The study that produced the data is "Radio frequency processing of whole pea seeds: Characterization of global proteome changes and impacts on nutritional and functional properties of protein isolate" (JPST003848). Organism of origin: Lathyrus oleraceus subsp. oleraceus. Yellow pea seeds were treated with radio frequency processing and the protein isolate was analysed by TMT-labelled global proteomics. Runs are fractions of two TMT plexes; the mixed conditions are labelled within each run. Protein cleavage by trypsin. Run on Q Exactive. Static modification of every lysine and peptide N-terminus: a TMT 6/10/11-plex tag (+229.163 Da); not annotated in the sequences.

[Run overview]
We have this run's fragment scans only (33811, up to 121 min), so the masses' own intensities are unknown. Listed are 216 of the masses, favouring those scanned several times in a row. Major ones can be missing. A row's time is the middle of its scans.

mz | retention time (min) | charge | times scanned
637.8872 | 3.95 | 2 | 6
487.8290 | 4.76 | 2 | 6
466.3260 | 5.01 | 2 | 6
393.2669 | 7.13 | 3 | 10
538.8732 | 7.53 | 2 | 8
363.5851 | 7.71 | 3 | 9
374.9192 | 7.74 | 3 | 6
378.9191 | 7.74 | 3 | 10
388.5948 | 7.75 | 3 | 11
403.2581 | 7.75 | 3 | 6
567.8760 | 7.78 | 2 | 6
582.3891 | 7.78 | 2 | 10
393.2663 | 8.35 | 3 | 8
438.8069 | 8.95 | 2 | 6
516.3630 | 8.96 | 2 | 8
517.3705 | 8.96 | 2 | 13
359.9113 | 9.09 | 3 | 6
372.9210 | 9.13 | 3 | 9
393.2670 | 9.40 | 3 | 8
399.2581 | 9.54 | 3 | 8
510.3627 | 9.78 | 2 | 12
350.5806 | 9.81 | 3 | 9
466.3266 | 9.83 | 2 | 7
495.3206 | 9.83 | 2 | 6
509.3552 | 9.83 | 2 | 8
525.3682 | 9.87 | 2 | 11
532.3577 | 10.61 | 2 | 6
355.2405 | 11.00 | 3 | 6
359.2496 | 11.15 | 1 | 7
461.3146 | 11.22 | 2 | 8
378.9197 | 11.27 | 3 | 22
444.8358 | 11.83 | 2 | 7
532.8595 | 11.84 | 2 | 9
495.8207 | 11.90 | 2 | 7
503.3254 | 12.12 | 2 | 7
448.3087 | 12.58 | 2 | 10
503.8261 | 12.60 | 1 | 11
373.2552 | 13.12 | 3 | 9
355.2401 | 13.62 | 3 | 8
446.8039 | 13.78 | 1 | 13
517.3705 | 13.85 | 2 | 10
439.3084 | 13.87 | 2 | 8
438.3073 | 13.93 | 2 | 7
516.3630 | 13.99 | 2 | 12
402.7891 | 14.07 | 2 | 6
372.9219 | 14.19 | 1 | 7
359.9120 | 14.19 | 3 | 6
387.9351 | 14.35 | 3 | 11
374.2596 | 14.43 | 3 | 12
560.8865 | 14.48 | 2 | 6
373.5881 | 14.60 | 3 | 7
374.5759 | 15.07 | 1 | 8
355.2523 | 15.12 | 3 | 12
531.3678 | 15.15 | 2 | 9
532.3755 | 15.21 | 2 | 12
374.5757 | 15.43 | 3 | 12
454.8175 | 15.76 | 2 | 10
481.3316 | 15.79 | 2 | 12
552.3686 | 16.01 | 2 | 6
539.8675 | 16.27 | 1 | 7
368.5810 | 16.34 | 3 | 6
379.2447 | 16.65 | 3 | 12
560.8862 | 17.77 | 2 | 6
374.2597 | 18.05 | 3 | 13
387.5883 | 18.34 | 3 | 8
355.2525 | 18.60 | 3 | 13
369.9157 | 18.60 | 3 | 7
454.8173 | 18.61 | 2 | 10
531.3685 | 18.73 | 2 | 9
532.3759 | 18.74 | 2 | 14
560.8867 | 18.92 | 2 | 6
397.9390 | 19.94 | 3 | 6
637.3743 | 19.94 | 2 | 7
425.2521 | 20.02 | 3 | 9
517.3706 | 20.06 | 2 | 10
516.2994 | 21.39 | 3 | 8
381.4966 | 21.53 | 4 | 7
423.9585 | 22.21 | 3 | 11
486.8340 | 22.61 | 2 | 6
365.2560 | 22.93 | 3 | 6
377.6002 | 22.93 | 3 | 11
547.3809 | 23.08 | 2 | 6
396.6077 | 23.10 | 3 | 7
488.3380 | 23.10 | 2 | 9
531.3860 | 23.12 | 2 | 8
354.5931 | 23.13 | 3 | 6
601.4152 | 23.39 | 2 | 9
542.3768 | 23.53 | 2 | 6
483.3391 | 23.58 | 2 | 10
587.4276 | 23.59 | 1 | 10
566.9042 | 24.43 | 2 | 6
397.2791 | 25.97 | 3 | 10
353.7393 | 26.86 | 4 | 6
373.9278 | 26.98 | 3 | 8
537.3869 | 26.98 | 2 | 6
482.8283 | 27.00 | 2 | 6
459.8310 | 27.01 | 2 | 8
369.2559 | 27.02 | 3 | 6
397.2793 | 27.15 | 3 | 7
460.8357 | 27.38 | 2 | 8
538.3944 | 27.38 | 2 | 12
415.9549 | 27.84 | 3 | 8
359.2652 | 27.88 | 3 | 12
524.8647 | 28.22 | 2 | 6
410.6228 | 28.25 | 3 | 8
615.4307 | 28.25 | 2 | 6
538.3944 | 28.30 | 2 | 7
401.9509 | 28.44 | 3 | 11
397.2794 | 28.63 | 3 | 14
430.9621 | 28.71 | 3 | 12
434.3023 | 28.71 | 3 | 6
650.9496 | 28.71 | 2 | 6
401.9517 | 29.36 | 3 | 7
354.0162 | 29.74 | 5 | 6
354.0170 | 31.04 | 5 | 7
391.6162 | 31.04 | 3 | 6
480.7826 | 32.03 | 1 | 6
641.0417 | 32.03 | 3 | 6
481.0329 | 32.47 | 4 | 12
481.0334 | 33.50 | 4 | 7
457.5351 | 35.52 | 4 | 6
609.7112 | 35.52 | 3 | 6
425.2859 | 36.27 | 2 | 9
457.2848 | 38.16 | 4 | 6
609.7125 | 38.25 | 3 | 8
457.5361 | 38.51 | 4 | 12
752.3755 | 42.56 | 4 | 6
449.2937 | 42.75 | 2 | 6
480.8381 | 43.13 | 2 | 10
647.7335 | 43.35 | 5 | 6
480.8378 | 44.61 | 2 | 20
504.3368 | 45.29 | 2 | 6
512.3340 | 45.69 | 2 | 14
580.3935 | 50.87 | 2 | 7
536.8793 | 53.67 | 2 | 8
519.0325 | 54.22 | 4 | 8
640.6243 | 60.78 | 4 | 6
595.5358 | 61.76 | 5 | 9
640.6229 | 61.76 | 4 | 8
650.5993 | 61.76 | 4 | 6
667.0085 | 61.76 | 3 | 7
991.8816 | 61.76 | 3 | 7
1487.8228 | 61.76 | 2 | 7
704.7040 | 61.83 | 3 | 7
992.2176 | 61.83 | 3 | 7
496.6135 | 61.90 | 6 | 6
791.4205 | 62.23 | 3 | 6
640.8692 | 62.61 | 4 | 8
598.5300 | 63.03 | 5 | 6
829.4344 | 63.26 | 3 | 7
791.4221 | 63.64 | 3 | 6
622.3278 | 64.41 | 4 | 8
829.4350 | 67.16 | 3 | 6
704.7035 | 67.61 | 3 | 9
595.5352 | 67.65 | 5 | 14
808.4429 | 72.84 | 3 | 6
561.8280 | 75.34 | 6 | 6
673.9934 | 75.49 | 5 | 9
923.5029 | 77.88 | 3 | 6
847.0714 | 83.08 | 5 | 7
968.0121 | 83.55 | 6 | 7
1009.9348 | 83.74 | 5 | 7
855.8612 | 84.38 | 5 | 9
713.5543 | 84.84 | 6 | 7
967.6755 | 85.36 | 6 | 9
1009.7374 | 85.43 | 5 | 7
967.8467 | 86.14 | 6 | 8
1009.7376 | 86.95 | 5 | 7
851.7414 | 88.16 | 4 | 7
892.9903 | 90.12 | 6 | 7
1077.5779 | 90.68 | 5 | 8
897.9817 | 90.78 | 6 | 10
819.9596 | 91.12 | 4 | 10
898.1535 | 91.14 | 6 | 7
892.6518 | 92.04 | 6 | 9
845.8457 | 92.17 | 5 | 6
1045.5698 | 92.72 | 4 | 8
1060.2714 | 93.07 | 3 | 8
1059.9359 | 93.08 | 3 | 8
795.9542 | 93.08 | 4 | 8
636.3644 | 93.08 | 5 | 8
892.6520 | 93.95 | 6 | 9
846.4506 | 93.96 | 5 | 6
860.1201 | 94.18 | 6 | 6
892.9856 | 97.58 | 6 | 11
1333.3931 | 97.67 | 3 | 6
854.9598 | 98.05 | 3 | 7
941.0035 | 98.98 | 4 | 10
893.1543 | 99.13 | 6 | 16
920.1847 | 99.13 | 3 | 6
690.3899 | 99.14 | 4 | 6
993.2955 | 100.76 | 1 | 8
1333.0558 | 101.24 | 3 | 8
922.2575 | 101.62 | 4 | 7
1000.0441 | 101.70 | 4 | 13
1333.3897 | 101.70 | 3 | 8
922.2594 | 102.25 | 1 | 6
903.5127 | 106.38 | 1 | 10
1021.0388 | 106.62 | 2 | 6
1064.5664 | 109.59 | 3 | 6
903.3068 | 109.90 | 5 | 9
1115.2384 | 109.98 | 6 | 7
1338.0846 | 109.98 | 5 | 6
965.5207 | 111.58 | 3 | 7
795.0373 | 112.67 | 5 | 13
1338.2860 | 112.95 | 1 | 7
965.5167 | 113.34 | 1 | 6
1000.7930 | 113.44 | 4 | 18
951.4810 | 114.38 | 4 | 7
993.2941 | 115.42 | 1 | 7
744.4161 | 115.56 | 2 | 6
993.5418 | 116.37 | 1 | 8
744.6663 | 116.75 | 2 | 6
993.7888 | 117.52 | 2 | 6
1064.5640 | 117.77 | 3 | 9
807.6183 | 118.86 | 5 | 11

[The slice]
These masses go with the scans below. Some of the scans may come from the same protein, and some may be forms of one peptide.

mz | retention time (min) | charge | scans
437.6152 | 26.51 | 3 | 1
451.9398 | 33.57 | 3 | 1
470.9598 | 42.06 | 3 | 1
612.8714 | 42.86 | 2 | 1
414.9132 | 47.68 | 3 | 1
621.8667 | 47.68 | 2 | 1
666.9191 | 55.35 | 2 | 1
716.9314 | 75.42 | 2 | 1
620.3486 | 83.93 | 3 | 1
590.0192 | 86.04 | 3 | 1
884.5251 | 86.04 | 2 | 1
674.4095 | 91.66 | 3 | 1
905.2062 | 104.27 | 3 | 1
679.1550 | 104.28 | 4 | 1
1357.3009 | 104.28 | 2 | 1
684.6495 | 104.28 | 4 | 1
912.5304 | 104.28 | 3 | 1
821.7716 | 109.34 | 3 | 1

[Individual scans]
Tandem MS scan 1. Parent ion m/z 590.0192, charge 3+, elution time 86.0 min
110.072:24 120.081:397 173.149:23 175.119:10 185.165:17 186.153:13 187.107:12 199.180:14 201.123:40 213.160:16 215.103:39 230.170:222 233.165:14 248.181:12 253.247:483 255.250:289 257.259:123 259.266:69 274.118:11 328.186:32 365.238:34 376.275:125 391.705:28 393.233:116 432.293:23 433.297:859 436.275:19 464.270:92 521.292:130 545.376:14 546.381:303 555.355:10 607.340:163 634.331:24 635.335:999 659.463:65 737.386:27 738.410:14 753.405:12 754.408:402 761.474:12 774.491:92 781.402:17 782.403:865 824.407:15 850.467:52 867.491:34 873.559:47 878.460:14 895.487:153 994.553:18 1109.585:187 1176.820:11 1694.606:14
Peptide: YAGNFIVDLLGK
Match confidence: 0.99
Peak annotations:
- 635.34: b4
- 782.40: b5
- 433.30: y2
- 754.41: a5
- 120.08: imm F
- 546.38: y3
- 230.17: intact tag
- 1109.59: b8
- 607.34: a4
- 895.49: b6
- 521.29: b3
- 376.28: y1
- 393.23: b1
- 464.27: b2
- 774.49: y5
- 659.46: y4
- 873.56: y6
- 215.10: internal VD
- 365.24: a1
- 867.49: a6
- 328.19: internal IVD
- 436.28: a2
- 994.55: b7
- 185.17: internal IV-CO
- 213.16: internal IV
- 878.46: b6-NH3
- 187.11: internal VD-CO

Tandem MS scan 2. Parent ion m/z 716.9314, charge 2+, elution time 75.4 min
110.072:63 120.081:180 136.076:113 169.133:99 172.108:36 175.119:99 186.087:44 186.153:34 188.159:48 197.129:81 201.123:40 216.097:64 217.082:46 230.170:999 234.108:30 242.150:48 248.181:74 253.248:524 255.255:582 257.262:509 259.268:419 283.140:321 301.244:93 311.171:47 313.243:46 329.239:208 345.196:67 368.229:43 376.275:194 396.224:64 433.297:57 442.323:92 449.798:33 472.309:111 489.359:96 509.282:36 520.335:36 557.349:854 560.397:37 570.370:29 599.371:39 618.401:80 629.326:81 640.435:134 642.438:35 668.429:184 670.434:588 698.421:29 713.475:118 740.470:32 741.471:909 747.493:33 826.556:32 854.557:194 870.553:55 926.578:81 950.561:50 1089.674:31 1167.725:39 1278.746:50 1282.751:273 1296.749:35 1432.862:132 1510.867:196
Peptide: no confident match

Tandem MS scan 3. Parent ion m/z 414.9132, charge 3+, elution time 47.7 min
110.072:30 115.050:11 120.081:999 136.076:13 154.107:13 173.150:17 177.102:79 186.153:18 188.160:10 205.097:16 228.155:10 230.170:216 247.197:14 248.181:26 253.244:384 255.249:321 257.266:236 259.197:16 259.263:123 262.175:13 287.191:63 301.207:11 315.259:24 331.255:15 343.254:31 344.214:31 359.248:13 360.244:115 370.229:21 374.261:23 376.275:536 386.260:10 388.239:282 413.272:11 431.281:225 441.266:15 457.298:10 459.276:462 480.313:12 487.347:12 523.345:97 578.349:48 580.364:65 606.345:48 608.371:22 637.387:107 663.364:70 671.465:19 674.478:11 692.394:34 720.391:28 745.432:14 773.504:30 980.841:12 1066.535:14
Peptide: GTAFGGFK
Match confidence: 0.99
Peak annotations:
- 120.08: imm F
- 376.28: y1
- 459.28: b3
- 388.24: b2
- 431.28: a3
- 230.17: intact tag
- 360.24: a2
- 637.39: y4
- 523.35: y2
- 177.10: internal FG-CO
- 663.36: b5
- 580.36: y3
- 287.19: b1
- 578.35: a4
- 606.35: b4
- 692.39: a6
- 720.39: b6
- 370.23: b2-H2O
- 259.20: a1
- 205.10: internal FG
- 441.27: b3-H2O
- 359.25: y1-NH3
- 262.18: y2(2+)
- 115.05: internal GG

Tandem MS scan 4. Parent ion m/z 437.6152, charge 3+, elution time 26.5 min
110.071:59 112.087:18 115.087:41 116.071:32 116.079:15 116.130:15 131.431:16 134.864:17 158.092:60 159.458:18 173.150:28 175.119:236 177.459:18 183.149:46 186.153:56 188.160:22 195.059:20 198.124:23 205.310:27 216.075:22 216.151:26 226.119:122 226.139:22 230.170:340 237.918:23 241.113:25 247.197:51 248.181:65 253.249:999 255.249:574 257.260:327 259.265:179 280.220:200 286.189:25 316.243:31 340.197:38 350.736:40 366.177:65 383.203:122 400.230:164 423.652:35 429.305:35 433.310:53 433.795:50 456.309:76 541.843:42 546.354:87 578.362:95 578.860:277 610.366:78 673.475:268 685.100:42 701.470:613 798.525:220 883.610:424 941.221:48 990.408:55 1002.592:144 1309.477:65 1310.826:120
Peptide: KNPIPQR
Match confidence: 0.90
Peak annotations:
- 701.47: b2
- 230.17: intact tag
- 673.48: a2
- 175.12: y1
- 798.53: b3
- 400.23: y3
- 383.20: y3-NH3
- 1310.83: p
- 610.37: y5
- 456.31: b4(2+)
- 158.09: y1-NH3
- 112.09: imm R-NH3

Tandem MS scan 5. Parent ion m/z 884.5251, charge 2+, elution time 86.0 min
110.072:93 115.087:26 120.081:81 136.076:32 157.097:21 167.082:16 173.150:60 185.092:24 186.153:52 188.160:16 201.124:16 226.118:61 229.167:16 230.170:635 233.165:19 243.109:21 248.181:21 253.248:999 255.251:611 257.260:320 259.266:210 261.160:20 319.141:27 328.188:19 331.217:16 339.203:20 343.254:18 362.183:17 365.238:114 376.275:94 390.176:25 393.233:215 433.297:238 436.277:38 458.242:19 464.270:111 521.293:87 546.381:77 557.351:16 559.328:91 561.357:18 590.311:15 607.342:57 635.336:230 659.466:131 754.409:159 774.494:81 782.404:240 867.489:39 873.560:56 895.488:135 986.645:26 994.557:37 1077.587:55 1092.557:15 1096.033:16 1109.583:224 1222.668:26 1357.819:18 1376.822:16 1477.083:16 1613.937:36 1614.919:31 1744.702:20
The same neutral mass as scan 1, in a different charge state and at about the same time. Shared peaks include scan 1's b7, b8, y1, y2, y3, y4, y5 and y6.
Peptide: YAGNFIVDLLGK
Match confidence: 0.99
Peak annotations:
- 230.17: intact tag
- 782.40: b5
- 433.30: y2
- 635.34: b4
- 1109.58: b8
- 393.23: b1
- 754.41: a5
- 895.49: b6
- 659.47: y4
- 365.24: a1
- 464.27: b2
- 376.28: y1
- 521.29: b3
- 120.08: imm F
- 774.49: y5
- 546.38: y3
- 607.34: a4
- 873.56: y6
- 867.49: a6
- 436.28: a2
- 994.56: b7
- 136.08: imm Y
- 319.14: internal GNF
- 986.65: y7
- 1222.67: b9
- 390.18: internal AGNF
- 243.11: internal AGN
- 328.19: internal IVD
- 1092.56: b8-NH3

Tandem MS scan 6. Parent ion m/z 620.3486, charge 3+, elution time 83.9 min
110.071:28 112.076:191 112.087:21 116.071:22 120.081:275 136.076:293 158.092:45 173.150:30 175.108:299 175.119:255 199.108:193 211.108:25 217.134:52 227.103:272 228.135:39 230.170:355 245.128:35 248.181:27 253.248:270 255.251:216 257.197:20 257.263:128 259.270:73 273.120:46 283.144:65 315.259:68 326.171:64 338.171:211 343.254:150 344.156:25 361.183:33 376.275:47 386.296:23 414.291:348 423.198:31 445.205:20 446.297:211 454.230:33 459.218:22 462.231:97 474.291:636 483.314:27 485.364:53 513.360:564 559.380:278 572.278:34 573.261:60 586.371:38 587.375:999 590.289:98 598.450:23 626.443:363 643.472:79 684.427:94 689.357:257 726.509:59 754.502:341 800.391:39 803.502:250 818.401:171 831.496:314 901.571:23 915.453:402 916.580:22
Peptide: PFLPFLPEVQTADR
Match confidence: 0.99
Peak annotations:
- 587.38: b3
- 474.29: b2
- 915.45: y8
- 230.17: intact tag
- 831.50: b5
- 559.38: a3
- 120.08: imm F
- 227.10: internal PE
- 689.36: y6
- 175.12: y1
- 803.50: a5
- 446.30: a2
- 199.11: internal PE-CO
- 818.40: y7
- 590.29: y5
- 462.23: y4
- 684.43: b4
- 326.17: internal PEV
- 573.26: y5-NH3
- 217.13: internal PF-CO
- 273.12: y2-NH3
- 158.09: y1-NH3
- 800.39: y7-H2O
- 228.14: internal VQ
- 245.13: internal PF
- 572.28: y5-H2O
- 454.23: internal PEVQ
- 361.18: y3
- 344.16: y3-NH3
- 112.09: imm R-NH3
- 445.21: y4-NH3

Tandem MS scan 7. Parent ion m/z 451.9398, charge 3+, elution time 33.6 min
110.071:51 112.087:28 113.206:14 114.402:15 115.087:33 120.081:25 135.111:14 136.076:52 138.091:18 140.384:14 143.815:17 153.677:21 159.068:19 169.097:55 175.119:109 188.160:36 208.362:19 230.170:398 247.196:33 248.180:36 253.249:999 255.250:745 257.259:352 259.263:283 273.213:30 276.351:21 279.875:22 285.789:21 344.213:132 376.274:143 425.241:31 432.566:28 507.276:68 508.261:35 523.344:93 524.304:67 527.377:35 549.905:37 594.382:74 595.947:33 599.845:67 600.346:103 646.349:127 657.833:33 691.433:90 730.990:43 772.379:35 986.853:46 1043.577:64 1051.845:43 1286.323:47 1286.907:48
Peptide: NYRPAFK
Match confidence: 0.99
Peak annotations:
- 230.17: intact tag
- 376.27: y1
- 344.21: b1
- 646.35: b3-NH3
- 523.34: y2
- 691.43: y4
- 594.38: y3
- 507.28: b2
- 136.08: imm Y
- 112.09: imm R-NH3
- 120.08: imm F

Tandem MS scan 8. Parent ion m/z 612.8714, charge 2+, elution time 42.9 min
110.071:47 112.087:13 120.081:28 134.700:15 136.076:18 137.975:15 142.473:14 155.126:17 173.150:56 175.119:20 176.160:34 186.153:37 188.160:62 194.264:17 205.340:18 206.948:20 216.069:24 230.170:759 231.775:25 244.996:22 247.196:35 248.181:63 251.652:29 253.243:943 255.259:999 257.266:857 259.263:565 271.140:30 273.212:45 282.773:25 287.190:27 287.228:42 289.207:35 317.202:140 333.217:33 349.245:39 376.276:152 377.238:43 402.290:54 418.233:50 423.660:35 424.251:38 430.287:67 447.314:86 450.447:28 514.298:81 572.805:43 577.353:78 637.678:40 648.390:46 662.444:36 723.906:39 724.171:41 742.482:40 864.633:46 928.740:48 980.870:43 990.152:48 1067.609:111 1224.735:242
Peptide: SIFANSK
Match confidence: 0.55
Peak annotations:
- 230.17: intact tag
- 1224.74: p
- 376.28: y1
- 317.20: b1
- 577.35: b3
- 430.29: b2
- 402.29: a2
- 648.39: b4
- 289.21: a1
- 120.08: imm F

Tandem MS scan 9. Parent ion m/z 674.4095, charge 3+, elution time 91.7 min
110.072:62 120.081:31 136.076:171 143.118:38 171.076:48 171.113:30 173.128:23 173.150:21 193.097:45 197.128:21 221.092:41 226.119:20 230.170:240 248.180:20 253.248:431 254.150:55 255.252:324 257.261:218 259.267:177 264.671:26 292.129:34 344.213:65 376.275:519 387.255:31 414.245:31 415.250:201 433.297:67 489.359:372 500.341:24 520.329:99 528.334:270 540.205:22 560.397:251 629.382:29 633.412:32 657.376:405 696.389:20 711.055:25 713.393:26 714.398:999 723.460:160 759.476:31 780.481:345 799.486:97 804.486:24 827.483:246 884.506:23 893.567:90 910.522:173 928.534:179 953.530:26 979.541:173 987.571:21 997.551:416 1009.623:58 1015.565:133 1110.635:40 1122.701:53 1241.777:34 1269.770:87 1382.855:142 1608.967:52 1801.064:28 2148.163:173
Peptide: NALEGLTSIIGYAIK
Match confidence: 0.99
Peak annotations:
- 714.40: b5
- 376.28: y1
- 997.55: b8-H2O
- 657.38: b4
- 489.36: y2
- 780.48: y5
- 528.33: b3
- 560.40: y3
- 827.48: b6
- 230.17: intact tag
- 415.25: b2
- 928.53: b7
- 910.52: b7-H2O
- 136.08: imm Y
- 723.46: y4
- 1015.57: b8
- 799.49: a6
- 893.57: y6
- 344.21: b1
- 193.10: internal GY-CO
- 221.09: internal GY
- 1110.64: b9-H2O
- 143.12: internal GL-CO
- 292.13: internal GYA
- 387.26: a2
- 171.11: internal GL
- 629.38: a4
- 500.34: a3
- 987.57: a8
- 696.39: b5-H2O

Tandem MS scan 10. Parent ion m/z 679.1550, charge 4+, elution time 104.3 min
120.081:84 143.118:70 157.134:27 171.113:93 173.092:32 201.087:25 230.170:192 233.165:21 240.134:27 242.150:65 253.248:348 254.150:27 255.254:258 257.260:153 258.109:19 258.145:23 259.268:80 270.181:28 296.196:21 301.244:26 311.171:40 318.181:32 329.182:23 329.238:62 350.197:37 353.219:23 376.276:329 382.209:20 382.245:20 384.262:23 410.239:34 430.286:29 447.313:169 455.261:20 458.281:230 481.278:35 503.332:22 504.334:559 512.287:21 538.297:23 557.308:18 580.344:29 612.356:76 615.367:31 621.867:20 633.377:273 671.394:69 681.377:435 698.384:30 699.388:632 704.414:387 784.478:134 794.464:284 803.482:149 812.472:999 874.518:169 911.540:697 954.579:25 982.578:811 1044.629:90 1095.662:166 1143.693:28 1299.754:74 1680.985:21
Peptide: VEPGSIVAIFGLGTVGLAVAEGAK
Match confidence: 0.99
Peak annotations:
- 812.47: b6
- 982.58: b8
- 911.54: b7
- 699.39: b5
- 504.33: y3
- 681.38: b5-H2O
- 704.41: y5
- 376.28: y1
- 794.46: b6-H2O
- 633.38: y4
- 458.28: b2
- 230.17: intact tag
- 874.52: y7
- 447.31: y2
- 1095.66: b9
- 803.48: y6
- 784.48: a6
- 171.11: internal VA
- 1044.63: y9
- 120.08: imm F
- 612.36: b4
- 1299.75: b11
- 143.12: internal VA-CO
- 671.39: a5
- 242.15: internal GLA
- 329.24: b1
- 318.18: internal IFG
- 173.09: internal AE-CO
- 615.37: y4-H2O
- 430.29: a2
- 270.18: internal VGL
- 1143.69: y10
- 240.13: internal GSI-H2O
- 301.24: a1
- 201.09: internal AE
- 954.58: a8
- 329.18: internal GLGT
- 258.15: internal GSI
- 258.11: internal AEG

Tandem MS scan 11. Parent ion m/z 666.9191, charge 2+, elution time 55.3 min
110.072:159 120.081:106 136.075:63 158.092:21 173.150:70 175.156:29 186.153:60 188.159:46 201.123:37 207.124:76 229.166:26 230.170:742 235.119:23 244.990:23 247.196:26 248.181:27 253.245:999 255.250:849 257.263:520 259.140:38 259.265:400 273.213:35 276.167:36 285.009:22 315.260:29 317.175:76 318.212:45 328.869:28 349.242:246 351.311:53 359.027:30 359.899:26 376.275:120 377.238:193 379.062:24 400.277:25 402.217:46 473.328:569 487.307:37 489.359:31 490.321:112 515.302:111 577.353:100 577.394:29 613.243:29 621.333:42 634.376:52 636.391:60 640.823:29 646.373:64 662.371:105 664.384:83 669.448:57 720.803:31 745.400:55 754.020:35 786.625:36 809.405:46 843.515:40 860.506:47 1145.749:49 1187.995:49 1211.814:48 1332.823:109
Peptide: FLSSPVPK
Match confidence: 0.99
Peak annotations:
- 230.17: intact tag
- 473.33: y2
- 349.24: a1
- 377.24: b1
- 376.28: y1
- 490.32: b2
- 1332.82: p
- 120.08: imm F
- 577.35: b3
- 664.38: b4
- 646.37: b4-H2O
- 636.39: a4
- 669.45: y4
- 860.51: b6
- 843.52: y6

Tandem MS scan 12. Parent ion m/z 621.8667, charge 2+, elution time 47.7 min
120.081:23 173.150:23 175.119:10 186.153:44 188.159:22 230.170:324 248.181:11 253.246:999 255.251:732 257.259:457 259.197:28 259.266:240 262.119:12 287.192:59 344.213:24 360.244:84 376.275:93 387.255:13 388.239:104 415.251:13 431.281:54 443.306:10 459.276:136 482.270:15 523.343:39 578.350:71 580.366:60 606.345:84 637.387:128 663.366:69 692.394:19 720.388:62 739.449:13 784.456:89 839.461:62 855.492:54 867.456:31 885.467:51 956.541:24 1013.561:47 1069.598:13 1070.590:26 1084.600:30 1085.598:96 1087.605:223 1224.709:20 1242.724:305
Same neutral mass as scan 3, at another charge and at about the same time. Shared peaks include that scan's b3, b4, b5, b6, y1, y2, y3 and y4.
Peptide: GTAFGGFK
Match confidence: 0.99
Peak annotations:
- 230.17: intact tag
- 1242.72: p
- 459.28: b3
- 637.39: y4
- 388.24: b2
- 376.28: y1
- 784.46: y5
- 360.24: a2
- 606.35: b4
- 578.35: a4
- 663.37: b5
- 839.46: a7
- 720.39: b6
- 580.37: y3
- 287.19: b1
- 855.49: y6
- 431.28: a3
- 523.34: y2
- 867.46: b7
- 259.20: a1
- 956.54: y7
- 120.08: imm F
- 692.39: a6
- 262.12: internal FGG

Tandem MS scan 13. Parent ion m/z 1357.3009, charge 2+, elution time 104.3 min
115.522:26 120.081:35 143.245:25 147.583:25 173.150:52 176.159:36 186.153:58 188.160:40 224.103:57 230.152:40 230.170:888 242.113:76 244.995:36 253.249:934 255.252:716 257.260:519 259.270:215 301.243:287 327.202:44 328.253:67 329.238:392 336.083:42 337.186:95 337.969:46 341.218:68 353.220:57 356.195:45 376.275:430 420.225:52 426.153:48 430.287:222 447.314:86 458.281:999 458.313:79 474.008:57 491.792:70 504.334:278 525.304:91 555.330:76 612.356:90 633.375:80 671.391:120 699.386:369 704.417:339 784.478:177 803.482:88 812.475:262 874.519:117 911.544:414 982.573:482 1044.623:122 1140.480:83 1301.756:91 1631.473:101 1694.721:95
Same neutral mass as scan 10, at another charge and at about the same time. The peaks in common include scan 10's y1, y2, y3, y4, y5, y6, y7 and y9.
Peptide: VEPGSIVAIFGLGTVGLAVAEGAK
Match confidence: 0.99
Peak annotations:
- 458.28: b2
- 230.17: intact tag
- 982.57: b8
- 376.28: y1
- 911.54: b7
- 329.24: b1
- 699.39: b5
- 704.42: y5
- 301.24: a1
- 504.33: y3
- 812.48: b6
- 430.29: a2
- 784.48: a6
- 1044.62: y9
- 671.39: a5
- 874.52: y7
- 525.30: internal PGSIVA
- 1301.76: y12
- 612.36: b4
- 803.48: y6
- 447.31: y2
- 633.38: y4
- 555.33: b3
- 242.11: internal PGS
- 341.22: internal VGLA
- 224.10: internal PGS-H2O
- 120.08: imm F

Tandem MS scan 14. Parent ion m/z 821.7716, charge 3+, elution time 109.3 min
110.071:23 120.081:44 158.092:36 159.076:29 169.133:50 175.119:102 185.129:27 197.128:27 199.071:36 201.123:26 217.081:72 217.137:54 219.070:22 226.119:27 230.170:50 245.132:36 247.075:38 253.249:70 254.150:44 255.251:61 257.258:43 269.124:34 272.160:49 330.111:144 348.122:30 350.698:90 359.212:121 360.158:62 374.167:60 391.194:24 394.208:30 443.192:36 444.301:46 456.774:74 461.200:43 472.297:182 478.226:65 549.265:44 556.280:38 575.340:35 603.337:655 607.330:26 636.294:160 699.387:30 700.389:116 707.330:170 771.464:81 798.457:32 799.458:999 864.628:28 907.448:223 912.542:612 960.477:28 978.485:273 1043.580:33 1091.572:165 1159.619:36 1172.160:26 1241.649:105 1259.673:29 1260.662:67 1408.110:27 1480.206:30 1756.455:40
Peptide: EIMPVLMDTLIASLASASSER
Match confidence: 0.99
Peak annotations:
- 799.46: b5
- 603.34: b3
- 912.54: b6
- 978.49: y10
- 907.45: y9
- 472.30: b2
- 707.33: y7
- 1091.57: y11
- 636.29: y6
- 330.11: internal MDT-H2O
- 359.21: b1
- 700.39: b4
- 1241.65: b9-H2O
- 175.12: y1
- 771.46: a5
- 217.08: internal DT
- 478.23: y4
- 360.16: internal LMD
- 374.17: y3-NH3
- 217.14: internal IM-CO
- 169.13: internal PV-CO
- 230.17: intact tag
- 272.16: internal IAS
- 444.30: a2
- 549.27: y5
- 254.15: internal IAS-H2O
- 461.20: y4-NH3
- 556.28: internal PVLMD
- 247.08: internal MD
- 199.07: internal DT-H2O
- 245.13: internal IM
- 158.09: y1-NH3
- 575.34: a3
- 1043.58: b7
- 348.12: internal MDT
- 159.08: internal AS
- 960.48: y10-H2O
- 197.13: internal PV
- 185.13: internal IA
- 201.12: internal SL
- 391.19: y3

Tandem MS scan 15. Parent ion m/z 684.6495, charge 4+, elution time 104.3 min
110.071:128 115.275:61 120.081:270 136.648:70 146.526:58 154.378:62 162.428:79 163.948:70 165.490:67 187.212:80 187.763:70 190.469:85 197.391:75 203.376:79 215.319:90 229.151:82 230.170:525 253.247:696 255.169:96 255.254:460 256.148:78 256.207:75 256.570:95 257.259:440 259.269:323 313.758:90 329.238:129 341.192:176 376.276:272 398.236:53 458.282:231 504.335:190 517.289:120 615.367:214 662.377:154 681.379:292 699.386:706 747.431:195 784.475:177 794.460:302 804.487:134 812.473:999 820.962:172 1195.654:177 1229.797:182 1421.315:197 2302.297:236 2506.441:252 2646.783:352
Peptide: VEPGSIVAIFGLGTVGLAVAEGAK plus a sodium ion in place of a proton (+21.982 Da), site not determined
Match confidence: 0.40
Peak annotations:
- 812.47: b6
- 699.39: b5
- 230.17: intact tag
- 794.46: b6-H2O
- 681.38: b5-H2O
- 376.28: y1
- 120.08: imm F
- 458.28: b2
- 747.43: y14(2+)
- 504.34: y3
- 1195.65: y23-NH3(2+)
- 784.48: a6
- 820.96: y15(2+)
- 662.38: y12(2+)
- 329.24: b1

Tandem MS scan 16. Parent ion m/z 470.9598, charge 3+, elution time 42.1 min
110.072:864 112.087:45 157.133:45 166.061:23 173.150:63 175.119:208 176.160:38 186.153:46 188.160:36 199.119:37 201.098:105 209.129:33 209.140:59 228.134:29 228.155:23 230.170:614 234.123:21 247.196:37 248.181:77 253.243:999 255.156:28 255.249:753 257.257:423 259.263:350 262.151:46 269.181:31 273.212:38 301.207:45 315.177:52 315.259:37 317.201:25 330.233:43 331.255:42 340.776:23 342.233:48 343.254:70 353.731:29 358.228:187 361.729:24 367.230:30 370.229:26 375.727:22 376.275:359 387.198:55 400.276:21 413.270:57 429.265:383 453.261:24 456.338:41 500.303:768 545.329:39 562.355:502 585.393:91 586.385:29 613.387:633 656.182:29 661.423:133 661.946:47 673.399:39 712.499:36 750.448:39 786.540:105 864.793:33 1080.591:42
Peptide: QAALHVWK
Match confidence: 0.99
Peak annotations:
- 110.07: imm H
- 500.30: b3
- 613.39: b4
- 230.17: intact tag
- 562.36: y2
- 429.27: b2
- 376.28: y1
- 358.23: b1
- 661.42: y3
- 585.39: a4
- 330.23: a1
- 750.45: b5
- 545.33: y2-NH3
- 375.73: b5(2+)

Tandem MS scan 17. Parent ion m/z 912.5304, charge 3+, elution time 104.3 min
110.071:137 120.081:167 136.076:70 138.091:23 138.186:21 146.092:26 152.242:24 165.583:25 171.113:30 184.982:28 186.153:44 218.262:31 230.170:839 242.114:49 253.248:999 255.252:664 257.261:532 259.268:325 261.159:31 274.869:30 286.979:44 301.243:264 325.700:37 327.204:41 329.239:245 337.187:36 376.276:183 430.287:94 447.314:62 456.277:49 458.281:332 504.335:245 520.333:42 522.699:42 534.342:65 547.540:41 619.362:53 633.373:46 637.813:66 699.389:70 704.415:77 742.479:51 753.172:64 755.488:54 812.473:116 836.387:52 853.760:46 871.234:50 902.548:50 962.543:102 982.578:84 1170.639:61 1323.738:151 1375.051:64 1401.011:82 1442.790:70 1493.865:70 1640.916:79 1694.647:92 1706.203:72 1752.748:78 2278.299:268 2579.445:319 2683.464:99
Peptide: not identified

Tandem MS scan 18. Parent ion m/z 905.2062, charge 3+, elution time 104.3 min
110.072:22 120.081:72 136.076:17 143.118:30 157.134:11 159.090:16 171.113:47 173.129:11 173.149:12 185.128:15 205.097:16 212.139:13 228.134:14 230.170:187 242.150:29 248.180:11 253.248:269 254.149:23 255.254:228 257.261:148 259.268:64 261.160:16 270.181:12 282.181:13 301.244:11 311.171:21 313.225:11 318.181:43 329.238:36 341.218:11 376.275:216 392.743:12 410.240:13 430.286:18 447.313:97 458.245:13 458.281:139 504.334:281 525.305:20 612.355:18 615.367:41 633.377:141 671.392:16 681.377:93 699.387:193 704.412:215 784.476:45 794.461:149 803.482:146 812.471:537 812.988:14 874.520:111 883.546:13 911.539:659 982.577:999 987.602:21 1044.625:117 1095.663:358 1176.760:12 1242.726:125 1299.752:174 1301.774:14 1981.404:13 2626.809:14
Same neutral mass as scan 10, in a different charge state and at about the same time. Recurring here: scan 10's y1, y2, y3, y4, y5, y6, y7 and y9.
Peptide: VEPGSIVAIFGLGTVGLAVAEGAK
Match confidence: 0.99
Peak annotations:
- 982.58: b8
- 911.54: b7
- 812.47: b6
- 1095.66: b9
- 504.33: y3
- 376.28: y1
- 704.41: y5
- 699.39: b5
- 230.17: intact tag
- 1299.75: b11
- 794.46: b6-H2O
- 803.48: y6
- 633.38: y4
- 458.28: b2
- 1242.73: b10
- 1044.63: y9
- 874.52: y7
- 447.31: y2
- 681.38: b5-H2O
- 120.08: imm F
- 171.11: internal VA
- 784.48: a6
- 318.18: internal IFG
- 615.37: y4-H2O
- 329.24: b1
- 143.12: internal VA-CO
- 242.15: internal GLA
- 987.60: y8
- 525.31: internal PGSIVA
- 430.29: a2
- 612.36: b4
- 261.16: internal IF
- 671.39: a5
- 205.10: internal FG
- 185.13: internal AI
- 228.13: internal GLG
- 883.55: a7
- 270.18: internal VGL
- 301.24: a1
- 341.22: internal VGLA
- 157.13: internal AI-CO

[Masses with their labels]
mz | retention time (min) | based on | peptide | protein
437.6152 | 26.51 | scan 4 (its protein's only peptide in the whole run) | KNPIPQR | COX2 (rests on one peptide)
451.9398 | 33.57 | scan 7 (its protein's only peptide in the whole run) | NYRPAFK | Electron transfer flavoprotein-ubiquinone oxidoreductase (A0A9D5ANE3) (rests on one peptide)
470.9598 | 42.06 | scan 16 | QAALHVWK | TOG domain-containing protein (A0A9D5AZ25)
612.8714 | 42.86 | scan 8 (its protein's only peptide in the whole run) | SIFANSK (uncertain) | Two-on-two hemoglobin-3 (A0A9D4W2Q8), if the peptide is right (rests on one peptide)
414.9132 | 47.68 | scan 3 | GTAFGGFK | Alcohol dehydrogenase class-3 (P80572)
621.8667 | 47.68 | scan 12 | GTAFGGFK | Alcohol dehydrogenase class-3 (P80572)
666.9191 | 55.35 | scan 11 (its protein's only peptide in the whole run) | FLSSPVPK | Protein phosphatase methylesterase 1 (A0A9D4YKK5) (rests on one peptide)
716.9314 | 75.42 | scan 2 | not assigned | -
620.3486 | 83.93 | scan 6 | PFLPFLPEVQTADR | Protein transport protein Sec61 subunit alpha (A0A9D4XHE8)
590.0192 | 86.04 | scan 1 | YAGNFIVDLLGK | Protein transport protein Sec61 subunit alpha (A0A9D4XHE8)
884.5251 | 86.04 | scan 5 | YAGNFIVDLLGK | Protein transport protein Sec61 subunit alpha (A0A9D4XHE8)
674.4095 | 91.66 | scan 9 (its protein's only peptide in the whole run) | NALEGLTSIIGYAIK | diaminopimelate decarboxylase (A0A9D5BCC6) (rests on one peptide)
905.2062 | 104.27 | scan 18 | VEPGSIVAIFGLGTVGLAVAEGAK | Alcohol dehydrogenase class-3 (P80572)
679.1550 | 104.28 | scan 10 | VEPGSIVAIFGLGTVGLAVAEGAK | Alcohol dehydrogenase class-3 (P80572)
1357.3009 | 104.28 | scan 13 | VEPGSIVAIFGLGTVGLAVAEGAK | Alcohol dehydrogenase class-3 (P80572)
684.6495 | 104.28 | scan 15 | VEPGSIVAIFGLGTVGLAVAEGAK and a sodium ion in place of a proton (+21.982 Da), position not fixed by the fragments (only a guess) | Alcohol dehydrogenase class-3 (P80572), if the peptide is right
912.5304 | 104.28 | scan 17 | not assigned | -
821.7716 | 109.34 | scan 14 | EIMPVLMDTLIASLASASSER | TOG domain-containing protein (A0A9D5AZ25)

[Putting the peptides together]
- Scans 1, 5 and 6: 2 peptides of Protein transport protein Sec61 subunit alpha (KIW84_044095, A0A9D4XHE8). These scans cover residues 13-26 and 315-326 of its 476 residues.
- Scans 3, 10, 12, 13 and 18: 2 peptides of Alcohol dehydrogenase class-3 (P80572). These scans cover residues 191-214 and 318-325 of its 378 residues. Scan 15 may belong here too.
- Scans 14 and 16: 2 peptides of TOG domain-containing protein (KIW84_030259, A0A9D5AZ25). These scans cover residues 1864-1871 and 1883-1903 of its 2631 residues.